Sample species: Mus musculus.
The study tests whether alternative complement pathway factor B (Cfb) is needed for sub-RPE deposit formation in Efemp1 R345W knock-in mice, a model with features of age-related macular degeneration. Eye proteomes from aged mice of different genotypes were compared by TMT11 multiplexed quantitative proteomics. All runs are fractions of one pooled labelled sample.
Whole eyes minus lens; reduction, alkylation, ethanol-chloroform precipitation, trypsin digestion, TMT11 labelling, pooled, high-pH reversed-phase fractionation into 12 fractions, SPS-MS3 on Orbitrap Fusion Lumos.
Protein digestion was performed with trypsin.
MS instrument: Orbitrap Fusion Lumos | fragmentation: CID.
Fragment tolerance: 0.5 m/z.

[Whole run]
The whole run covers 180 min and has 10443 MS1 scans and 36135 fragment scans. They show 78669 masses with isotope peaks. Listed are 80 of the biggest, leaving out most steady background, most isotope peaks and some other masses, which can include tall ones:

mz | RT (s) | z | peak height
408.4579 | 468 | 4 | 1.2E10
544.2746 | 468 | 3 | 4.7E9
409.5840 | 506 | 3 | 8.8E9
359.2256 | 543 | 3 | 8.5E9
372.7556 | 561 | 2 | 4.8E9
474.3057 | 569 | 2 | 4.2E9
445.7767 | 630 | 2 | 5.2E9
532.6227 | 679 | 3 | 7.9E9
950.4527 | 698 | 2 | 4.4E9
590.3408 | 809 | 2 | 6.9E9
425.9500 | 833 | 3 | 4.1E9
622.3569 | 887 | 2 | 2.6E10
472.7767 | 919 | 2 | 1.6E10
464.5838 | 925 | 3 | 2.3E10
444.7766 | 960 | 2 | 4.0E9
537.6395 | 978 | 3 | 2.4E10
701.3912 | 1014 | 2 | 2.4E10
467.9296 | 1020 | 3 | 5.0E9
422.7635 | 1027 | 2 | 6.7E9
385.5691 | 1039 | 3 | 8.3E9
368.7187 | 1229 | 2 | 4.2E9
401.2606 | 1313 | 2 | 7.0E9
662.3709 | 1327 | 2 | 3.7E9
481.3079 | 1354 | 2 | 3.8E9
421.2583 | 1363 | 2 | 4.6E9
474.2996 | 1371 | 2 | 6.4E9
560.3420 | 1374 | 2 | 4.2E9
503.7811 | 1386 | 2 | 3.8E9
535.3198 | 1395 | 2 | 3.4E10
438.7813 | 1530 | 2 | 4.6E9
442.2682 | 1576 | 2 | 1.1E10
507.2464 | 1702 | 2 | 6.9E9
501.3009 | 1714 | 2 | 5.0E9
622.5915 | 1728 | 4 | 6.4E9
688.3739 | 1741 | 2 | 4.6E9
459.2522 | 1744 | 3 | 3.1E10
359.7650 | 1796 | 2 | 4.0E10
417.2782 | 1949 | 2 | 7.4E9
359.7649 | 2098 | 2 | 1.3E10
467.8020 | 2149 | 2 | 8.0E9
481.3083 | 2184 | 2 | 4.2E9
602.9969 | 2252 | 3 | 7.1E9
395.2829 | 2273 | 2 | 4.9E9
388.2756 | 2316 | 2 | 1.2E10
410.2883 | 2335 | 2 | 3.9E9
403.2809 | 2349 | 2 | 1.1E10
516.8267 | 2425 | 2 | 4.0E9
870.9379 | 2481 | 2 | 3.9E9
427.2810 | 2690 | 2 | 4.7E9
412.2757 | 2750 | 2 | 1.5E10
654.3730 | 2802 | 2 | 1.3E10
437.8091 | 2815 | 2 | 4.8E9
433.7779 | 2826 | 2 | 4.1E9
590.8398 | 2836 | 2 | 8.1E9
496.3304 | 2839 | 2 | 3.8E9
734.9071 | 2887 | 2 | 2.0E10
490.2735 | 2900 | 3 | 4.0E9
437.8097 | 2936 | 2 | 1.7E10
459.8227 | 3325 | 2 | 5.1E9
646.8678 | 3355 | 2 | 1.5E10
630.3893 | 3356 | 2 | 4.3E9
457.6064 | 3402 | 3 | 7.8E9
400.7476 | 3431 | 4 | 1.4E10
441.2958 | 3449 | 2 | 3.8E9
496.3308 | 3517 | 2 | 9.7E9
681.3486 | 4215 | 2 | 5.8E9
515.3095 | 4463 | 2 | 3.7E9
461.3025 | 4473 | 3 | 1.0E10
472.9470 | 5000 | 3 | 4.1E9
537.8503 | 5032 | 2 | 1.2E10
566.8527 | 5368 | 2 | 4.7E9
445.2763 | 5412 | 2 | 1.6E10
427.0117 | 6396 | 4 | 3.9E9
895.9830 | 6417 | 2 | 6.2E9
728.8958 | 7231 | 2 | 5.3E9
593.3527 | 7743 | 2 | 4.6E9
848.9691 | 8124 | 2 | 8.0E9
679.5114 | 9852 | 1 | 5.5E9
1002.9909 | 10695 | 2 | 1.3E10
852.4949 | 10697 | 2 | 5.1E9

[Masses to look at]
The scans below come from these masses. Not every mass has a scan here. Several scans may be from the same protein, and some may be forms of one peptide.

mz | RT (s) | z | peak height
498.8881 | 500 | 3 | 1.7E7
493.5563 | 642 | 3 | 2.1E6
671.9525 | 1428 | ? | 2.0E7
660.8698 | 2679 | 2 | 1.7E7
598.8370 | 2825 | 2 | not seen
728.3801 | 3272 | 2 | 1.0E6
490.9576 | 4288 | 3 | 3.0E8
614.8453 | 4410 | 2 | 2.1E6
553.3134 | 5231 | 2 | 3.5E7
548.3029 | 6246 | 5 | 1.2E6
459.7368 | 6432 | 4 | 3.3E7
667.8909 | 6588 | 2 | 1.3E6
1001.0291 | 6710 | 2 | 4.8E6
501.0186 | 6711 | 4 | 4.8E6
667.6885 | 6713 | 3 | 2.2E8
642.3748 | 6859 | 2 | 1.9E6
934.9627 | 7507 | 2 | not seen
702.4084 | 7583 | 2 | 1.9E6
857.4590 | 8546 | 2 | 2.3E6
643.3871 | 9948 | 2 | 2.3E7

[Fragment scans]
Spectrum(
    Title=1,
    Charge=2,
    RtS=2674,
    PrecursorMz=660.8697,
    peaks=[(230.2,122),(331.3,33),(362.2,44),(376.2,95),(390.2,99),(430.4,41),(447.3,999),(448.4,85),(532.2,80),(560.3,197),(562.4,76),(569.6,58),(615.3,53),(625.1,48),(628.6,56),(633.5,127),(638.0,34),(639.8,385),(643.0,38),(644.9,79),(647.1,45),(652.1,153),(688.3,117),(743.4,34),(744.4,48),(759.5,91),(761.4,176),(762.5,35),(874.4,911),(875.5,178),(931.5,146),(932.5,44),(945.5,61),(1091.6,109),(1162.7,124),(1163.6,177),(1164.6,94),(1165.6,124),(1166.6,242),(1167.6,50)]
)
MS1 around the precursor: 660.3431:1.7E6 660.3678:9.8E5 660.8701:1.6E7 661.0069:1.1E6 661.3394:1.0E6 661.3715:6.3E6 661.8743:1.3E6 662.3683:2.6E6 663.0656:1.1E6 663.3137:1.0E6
Matches: {"(+229.16)-C(+57.02)GIQADAK(+229.16)": "confident, 99%"}
Identified fragments: {"y2 or b2": 447.3, "y6 or b6": 874.4, "b3": 560.3, "y5": 761.4, "precursor-H2O++": 652.1, "y7": 931.5, "y4": 633.5, "b4": 688.3, "b1": 390.2, "y1": 376.2, "b5": 759.5, "a3": 532.2, "y3": 562.4, "b7": 945.5, "y4-H2O": 615.3, "y5-NH3": 744.4, "y7 13C": 932.5, "a1": 362.2, "y2-NH3": 430.4, "y5 13C": 762.5, "y5-H2O": 743.4}

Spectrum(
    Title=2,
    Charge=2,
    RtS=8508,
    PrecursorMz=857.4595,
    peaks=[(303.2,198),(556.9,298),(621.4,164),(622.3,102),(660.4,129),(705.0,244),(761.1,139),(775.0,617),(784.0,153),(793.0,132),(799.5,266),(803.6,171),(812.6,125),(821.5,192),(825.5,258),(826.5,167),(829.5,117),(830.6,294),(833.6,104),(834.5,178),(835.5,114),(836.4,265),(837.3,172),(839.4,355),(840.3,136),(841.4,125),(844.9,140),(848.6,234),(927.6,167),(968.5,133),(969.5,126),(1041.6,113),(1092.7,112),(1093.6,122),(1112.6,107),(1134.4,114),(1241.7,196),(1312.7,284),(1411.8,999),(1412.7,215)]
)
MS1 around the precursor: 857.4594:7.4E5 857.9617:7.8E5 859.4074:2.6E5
Matches: {"(+229.16)-QLNTIQNAEAVHF": "confident, 99%"}
Identified fragments: {"b11": 1411.8, "b12++": 775.0, "b10": 1312.7, "b5": 799.5, "precursor-H2O++": 848.6, "b11 13C": 1412.7, "y2": 303.2, "b9": 1241.7, "b6": 927.6, "b7": 1041.6, "b8": 1112.6}

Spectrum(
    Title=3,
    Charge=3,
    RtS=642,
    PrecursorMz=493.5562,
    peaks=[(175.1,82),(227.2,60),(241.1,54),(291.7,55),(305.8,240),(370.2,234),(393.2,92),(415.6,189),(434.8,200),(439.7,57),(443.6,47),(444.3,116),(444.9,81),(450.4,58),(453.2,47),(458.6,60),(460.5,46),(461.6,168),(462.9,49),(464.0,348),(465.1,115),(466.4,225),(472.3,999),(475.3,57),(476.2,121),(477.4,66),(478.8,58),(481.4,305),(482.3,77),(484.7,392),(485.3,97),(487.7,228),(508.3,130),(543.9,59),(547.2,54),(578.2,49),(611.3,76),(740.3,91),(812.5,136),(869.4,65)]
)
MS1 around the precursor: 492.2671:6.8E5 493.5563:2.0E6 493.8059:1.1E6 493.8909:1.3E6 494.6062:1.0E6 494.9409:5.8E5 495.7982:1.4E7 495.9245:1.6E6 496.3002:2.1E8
Matches: {"(+229.16)-NHEEEM(+15.99)ASMR": "confident, 99%"}
Identified fragments: {"b2": 481.4, "b3++": 305.8, "b4++": 370.2, "precursor-H2O+++": 487.7, "b5++": 434.8, "b6++": 508.3, "y3": 393.2, "y6": 740.3, "y1": 175.1, "b2 13C": 482.3, "y5": 611.3, "y7": 869.4, "b7++": 543.9, "b2++": 241.1}

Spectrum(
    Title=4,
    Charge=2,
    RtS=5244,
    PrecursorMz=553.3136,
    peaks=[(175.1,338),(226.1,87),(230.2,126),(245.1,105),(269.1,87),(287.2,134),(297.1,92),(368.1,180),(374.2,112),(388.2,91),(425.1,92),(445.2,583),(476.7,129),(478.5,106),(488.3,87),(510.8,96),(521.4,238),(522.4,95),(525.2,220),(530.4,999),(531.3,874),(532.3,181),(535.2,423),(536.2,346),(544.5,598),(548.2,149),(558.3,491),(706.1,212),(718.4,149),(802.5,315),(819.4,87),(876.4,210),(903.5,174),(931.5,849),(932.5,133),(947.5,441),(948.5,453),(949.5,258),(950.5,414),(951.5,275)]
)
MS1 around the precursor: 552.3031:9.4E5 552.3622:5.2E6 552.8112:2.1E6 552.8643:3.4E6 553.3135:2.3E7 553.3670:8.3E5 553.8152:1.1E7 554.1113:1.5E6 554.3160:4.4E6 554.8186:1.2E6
Matches: {"(+229.16)-GTGIPFER": "confident, 99%"}
Identified fragments: {"b7": 931.5, "precursor-H2O++": 544.5, "b3": 445.2, "b4": 558.3, "y1": 175.1, "b6": 802.5, "y6": 718.4, "y4": 548.2, "b1": 287.2, "b7 13C": 932.5, "b2": 388.2, "y7": 819.4}

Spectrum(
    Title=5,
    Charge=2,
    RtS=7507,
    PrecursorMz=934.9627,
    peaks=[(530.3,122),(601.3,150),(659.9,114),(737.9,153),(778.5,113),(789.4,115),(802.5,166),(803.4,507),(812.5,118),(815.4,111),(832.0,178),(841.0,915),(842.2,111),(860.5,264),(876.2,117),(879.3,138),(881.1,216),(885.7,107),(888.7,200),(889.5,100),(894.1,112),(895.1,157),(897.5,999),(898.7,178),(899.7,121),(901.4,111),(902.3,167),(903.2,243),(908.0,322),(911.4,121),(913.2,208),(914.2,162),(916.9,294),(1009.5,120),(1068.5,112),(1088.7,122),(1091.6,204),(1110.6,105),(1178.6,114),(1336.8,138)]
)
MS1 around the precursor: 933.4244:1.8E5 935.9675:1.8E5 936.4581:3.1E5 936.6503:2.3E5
Matches: {"(+229.16)-SNVASTAAC(+57.02)SSASSLGLG": "probable, 90%"}
Identified fragments: {"b7": 860.5, "b9": 1091.6, "b4": 601.3, "b12": 1336.8, "b3": 530.3, "y11": 1009.5, "b6": 789.4, "b10": 1178.6, "y9": 778.5}

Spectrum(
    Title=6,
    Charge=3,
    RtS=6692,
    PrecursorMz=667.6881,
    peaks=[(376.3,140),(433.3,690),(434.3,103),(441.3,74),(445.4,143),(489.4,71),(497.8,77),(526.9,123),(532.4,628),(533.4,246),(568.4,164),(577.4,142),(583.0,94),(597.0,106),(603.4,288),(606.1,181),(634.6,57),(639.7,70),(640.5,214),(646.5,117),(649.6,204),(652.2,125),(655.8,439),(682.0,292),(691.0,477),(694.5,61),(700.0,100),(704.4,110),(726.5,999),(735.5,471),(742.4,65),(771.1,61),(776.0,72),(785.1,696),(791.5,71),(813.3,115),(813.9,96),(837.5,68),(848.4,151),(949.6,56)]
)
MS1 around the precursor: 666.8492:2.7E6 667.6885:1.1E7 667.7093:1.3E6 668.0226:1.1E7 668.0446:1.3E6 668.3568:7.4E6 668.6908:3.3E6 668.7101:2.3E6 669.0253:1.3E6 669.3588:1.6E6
Matches: {"(+229.16)-FDHIM(+15.99)YTGSTAVGK(+229.16)": "confident, 99%"}
Identified fragments: {"b11-H2O++": 726.5, "b12++": 785.1, "y2": 433.3, "y3": 532.4, "b10-H2O++": 691.0, "b11++": 735.5, "y4": 603.4, "y3 13C": 533.4, "b9-H2O++": 640.5, "b9++": 649.6, "b8++": 606.1, "b7-H2O++": 568.4, "y7": 848.4, "b5++": 445.4, "b7++": 577.4, "y1": 376.3, "b6++": 526.9, "b13++ or y13++": 813.3, "y5": 704.4, "b8-H2O++": 597.0, "y2 13C": 434.3, "b10++": 700.0, "b12-H2O++": 776.0, "y6": 791.5, "b4": 742.4, "y8": 949.6}

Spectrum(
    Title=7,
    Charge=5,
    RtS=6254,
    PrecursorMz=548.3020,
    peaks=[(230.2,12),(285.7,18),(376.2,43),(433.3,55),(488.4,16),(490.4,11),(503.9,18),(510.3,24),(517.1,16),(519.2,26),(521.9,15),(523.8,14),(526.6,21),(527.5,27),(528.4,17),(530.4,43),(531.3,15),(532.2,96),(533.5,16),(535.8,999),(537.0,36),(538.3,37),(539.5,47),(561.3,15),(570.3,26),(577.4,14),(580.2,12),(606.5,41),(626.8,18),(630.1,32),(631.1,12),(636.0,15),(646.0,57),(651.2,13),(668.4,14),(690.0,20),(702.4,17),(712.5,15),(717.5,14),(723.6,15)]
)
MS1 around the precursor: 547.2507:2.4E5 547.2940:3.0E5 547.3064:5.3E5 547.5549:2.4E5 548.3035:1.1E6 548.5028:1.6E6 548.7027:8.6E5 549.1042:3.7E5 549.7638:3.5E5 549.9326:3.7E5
Matches: no peptide assigned

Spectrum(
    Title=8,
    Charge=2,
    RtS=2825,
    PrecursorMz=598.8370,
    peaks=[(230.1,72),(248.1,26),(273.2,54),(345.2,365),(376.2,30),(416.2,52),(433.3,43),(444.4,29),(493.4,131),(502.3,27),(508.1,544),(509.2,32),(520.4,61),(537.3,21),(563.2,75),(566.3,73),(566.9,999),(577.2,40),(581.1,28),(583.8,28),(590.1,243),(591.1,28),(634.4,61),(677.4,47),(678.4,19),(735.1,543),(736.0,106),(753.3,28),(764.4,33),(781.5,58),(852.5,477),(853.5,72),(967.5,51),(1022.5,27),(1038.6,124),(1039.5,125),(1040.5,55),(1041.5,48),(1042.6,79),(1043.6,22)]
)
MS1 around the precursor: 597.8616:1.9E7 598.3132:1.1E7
Matches: {"(+229.16)-DAFNSGK(+229.16)": "confident, 99%"}
Identified fragments: {"y6": 852.5, "b1": 345.2, "precursor-H2O++": 590.1, "b3": 563.2, "y6 13C": 853.5, "y4": 634.4, "y3": 520.4, "y5": 781.5, "b2": 416.2, "b4": 677.4, "y2": 433.3, "y1": 376.2, "y3-H2O": 502.3, "b4 13C": 678.4}

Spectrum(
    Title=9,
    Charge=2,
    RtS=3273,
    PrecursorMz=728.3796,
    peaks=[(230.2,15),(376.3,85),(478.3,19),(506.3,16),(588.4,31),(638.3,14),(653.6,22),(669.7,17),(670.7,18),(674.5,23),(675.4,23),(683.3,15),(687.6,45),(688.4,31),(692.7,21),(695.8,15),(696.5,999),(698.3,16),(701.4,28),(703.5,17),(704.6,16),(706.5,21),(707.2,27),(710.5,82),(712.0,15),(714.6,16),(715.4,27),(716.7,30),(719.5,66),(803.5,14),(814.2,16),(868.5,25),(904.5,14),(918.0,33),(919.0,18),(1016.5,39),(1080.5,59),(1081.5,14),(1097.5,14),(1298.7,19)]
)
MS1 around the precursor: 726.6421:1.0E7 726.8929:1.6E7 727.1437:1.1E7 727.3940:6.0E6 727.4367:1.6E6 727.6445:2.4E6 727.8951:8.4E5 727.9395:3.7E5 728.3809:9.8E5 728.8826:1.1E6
Matches: {"(+229.16)-EFM(+15.99)QSPDK(+229.16)": "probable, 90%"}
Identified fragments: {"y1": 376.3, "precursor-H2O++": 719.5, "b7": 1080.5, "y3": 588.4, "b5": 868.5, "a2": 478.3, "b2": 506.3, "b7 13C": 1081.5}

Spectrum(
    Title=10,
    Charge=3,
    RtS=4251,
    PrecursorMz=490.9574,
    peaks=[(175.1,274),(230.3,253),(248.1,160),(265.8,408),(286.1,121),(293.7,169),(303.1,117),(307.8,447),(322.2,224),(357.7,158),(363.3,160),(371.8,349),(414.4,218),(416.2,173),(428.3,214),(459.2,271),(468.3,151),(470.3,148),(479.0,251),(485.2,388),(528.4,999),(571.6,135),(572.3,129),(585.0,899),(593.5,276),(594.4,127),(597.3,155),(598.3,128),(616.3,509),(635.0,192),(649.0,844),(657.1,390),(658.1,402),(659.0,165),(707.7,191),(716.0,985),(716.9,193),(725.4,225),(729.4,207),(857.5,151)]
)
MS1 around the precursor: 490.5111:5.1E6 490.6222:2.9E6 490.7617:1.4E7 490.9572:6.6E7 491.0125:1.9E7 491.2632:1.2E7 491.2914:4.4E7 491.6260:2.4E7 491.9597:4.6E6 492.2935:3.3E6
Matches: {"(+229.16)-RVEQLEALQR": "confident, 99%"}
Identified fragments: {"b7++": 528.4, "b8++": 585.0, "b9++": 649.0, "y5": 616.3, "b3++": 307.8, "b4++": 371.8, "y1": 175.1, "b4-NH3": 725.4, "b5++": 428.3, "y6": 729.4, "y3": 416.2, "b3-NH3": 597.3, "b2-NH3": 468.3, "y7": 857.5, "y2-NH3": 286.1, "y2": 303.1}

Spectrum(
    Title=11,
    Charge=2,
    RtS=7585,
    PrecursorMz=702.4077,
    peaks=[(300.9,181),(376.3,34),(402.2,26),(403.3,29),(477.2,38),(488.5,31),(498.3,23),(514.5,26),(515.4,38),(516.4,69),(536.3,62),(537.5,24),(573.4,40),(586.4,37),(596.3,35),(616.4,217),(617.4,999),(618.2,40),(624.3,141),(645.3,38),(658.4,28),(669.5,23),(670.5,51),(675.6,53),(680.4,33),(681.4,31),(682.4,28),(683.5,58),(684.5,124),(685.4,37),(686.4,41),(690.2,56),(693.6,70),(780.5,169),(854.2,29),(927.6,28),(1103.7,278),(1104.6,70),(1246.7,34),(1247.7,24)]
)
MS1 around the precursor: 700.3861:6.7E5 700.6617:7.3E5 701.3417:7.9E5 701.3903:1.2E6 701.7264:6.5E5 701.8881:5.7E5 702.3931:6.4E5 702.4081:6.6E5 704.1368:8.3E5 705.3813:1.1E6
Matches: {"(+229.16)-C(+57.02)SFPPPLK(+229.16)": "probable, 90%"}
Identified fragments: {"y5": 780.5, "b3": 624.3, "precursor-H2O++": 693.6, "y4": 683.5, "b2": 477.2, "y3": 586.4, "a3": 596.3, "y1": 376.3, "y6": 927.6}

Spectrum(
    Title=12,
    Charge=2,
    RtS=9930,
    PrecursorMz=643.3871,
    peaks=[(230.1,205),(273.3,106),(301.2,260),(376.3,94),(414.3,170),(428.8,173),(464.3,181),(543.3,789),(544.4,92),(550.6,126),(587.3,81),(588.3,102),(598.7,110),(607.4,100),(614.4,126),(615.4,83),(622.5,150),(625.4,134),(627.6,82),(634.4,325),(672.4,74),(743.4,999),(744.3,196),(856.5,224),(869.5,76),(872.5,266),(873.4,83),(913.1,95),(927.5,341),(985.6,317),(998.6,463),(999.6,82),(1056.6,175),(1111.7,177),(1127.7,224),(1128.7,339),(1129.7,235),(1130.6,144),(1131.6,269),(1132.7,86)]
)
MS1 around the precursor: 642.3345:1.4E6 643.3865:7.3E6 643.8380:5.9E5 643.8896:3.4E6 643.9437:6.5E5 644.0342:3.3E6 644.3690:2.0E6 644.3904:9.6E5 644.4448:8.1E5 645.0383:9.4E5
Matches: {"(+229.16)-ALEAELAALR": "confident, 99%"}
Identified fragments: {"y7": 743.4, "y5 or b3": 543.3, "b8": 998.6, "b7": 927.5, "precursor-H2O++": 634.4, "y9": 985.6, "y8": 872.5, "b1": 301.2, "b6": 856.5, "y7 13C": 744.3, "b9": 1111.7, "b2": 414.3, "b4": 614.4, "a1": 273.3, "y8 13C": 873.4, "b8 13C": 999.6, "y6": 672.4}

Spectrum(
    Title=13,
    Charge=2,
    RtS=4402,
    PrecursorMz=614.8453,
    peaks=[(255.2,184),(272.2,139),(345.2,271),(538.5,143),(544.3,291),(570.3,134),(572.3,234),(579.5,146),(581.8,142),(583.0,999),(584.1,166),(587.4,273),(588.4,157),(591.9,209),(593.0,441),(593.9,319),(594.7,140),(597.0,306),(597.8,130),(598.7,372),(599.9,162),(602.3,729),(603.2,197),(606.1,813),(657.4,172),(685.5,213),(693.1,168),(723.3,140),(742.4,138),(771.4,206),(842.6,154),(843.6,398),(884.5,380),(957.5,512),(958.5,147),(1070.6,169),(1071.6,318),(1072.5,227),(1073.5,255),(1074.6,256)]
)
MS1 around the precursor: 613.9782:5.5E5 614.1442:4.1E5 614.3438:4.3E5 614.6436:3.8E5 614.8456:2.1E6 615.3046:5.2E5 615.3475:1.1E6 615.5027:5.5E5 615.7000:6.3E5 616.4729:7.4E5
Matches: {"(+229.16)-DLNLGTNPR": "confident, 99%"}
Identified fragments: {"precursor-H2O++": 606.1, "b7": 957.5, "b6": 843.6, "y8": 884.5, "y5 or a3": 544.3, "b1": 345.2, "b3": 572.3, "b4": 685.5, "y7": 771.4, "y2-NH3": 255.2, "y6": 657.4, "b7 13C": 958.5, "y2": 272.2, "b5": 742.4}

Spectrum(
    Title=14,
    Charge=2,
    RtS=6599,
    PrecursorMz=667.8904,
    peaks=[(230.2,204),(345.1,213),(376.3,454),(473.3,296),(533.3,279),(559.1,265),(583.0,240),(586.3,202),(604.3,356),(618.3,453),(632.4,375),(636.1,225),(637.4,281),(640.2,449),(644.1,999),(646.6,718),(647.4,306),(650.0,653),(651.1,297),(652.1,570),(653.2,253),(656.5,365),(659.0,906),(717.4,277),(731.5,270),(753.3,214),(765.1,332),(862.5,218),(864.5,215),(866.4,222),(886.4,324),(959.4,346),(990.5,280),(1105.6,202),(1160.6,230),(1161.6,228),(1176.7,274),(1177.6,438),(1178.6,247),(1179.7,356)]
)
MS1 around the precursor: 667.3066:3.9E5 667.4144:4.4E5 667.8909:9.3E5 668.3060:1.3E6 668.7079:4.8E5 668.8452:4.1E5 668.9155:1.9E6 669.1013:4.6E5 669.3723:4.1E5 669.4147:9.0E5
Matches: {"(+229.16)-DQMILEK(+229.16)": "confident, 98%"}
Identified fragments: {"precursor-H2O++": 659.0, "y1": 376.3, "y3": 618.3, "b3": 604.3, "b6": 959.4, "b2": 473.3, "y6": 990.5, "b4": 717.4, "y4": 731.5, "y5": 862.5, "b1": 345.1, "b3-H2O": 586.3}

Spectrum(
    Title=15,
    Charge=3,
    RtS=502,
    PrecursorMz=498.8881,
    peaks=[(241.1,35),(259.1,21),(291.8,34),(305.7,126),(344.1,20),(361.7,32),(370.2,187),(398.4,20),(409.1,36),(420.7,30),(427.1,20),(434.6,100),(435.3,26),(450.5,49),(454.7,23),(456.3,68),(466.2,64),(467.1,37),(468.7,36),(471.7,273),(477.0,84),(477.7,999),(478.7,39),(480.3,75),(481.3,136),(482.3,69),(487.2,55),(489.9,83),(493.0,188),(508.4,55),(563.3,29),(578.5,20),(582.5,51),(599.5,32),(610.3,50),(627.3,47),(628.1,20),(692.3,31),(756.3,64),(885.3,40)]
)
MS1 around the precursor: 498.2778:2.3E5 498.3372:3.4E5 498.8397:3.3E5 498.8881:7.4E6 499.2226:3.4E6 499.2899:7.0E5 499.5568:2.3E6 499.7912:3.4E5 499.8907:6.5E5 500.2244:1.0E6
Against scan 3, this peptide measures about 16.00 Da heavier. Shared peaks include scan 3's b2 and b6++. Moved by the same mass: that scan's y3 to 409.1, y5 to 627.3, y6 to 756.3, y7 to 885.3.
Matches: {"(+229.16)-NHEEEM(+15.99)ASM(+15.99)R": "confident, 99%"}
Identified fragments: {"precursor-H2O+++": 493.0, "b4++ or y6-NH3++": 370.2, "b2": 481.3, "b3++ or y5-NH3++": 305.7, "y4": 480.3, "y6": 756.3, "b6++": 508.4, "b3": 610.3, "y5": 627.3, "y7": 885.3, "y3": 409.1, "y5 13C": 628.1, "b1": 344.1}

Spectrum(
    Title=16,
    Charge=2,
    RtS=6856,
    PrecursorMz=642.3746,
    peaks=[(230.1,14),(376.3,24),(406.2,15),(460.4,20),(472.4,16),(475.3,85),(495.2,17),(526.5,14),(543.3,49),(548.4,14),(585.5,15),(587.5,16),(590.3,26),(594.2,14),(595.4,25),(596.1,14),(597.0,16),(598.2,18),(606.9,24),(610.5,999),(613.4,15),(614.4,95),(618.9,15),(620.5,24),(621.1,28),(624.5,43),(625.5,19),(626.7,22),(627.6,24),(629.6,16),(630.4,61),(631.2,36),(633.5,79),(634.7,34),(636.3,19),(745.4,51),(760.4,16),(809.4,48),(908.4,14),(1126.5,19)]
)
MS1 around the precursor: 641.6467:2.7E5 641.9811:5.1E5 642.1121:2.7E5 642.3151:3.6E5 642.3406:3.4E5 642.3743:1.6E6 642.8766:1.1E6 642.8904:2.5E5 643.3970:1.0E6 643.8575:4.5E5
Matches: {"(+229.16)-M(+15.99)FAVDVK(+229.16)": "probable, 90%"}
Identified fragments: {"y2": 475.3, "precursor-H2O++": 633.5, "b5": 809.4, "y3": 590.3, "b3": 595.4, "y1": 376.3, "b6": 908.4}

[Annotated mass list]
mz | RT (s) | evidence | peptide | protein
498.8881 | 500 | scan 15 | (+229.16)-NHEEEM(+15.99)ASM(+15.99)R | Krt14 (or a close relative)
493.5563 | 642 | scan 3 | (+229.16)-NHEEEM(+15.99)ASMR | Krt14 (or a close relative)
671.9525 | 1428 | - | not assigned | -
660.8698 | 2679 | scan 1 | (+229.16)-C(+57.02)GIQADAK(+229.16) | Fermt2
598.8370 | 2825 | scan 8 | (+229.16)-DAFNSGK(+229.16) | Aldh3a1
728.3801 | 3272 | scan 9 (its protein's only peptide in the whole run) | (+229.16)-EFM(+15.99)QSPDK(+229.16) | Pacc1 (rests on one peptide)
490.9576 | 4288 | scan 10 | (+229.16)-RVEQLEALQR | Aldh3a1
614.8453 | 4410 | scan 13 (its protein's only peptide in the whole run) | (+229.16)-DLNLGTNPR | Urgcp (rests on one peptide)
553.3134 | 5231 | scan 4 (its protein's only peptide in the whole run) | (+229.16)-GTGIPFER | Lgals7 (rests on one peptide)
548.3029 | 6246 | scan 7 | not assigned | -
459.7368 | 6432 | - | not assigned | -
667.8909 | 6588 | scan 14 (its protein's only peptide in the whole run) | (+229.16)-DQMILEK(+229.16) | Fam76a (or a close relative) (rests on one peptide)
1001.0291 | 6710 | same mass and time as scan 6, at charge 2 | (+229.16)-FDHIM(+15.99)YTGSTAVGK(+229.16) | Aldh3a1
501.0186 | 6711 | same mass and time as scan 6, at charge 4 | (+229.16)-FDHIM(+15.99)YTGSTAVGK(+229.16) | Aldh3a1
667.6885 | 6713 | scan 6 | (+229.16)-FDHIM(+15.99)YTGSTAVGK(+229.16) | Aldh3a1
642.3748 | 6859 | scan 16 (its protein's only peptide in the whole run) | (+229.16)-M(+15.99)FAVDVK(+229.16) | Efl1 (rests on one peptide)
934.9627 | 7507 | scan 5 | (+229.16)-SNVASTAAC(+57.02)SSASSLGLG | Ina
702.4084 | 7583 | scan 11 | (+229.16)-C(+57.02)SFPPPLK(+229.16) | Rap1gap
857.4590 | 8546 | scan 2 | (+229.16)-QLNTIQNAEAVHF | Abat
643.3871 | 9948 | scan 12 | (+229.16)-ALEAELAALR | Ina

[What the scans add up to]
- Scans 5 and 12: 2 peptides of Alpha-internexin (Ina, P46660). These scans cover residues 46-63 and 121-130 of its 501 residues.
- Scans 6, 8 and 10: 3 peptides of Aldehyde dehydrogenase, dimeric NADP-preferring (Aldh3a1, P47739). These scans cover residues 13-19, 26-35 and 181-194 of its 453 residues.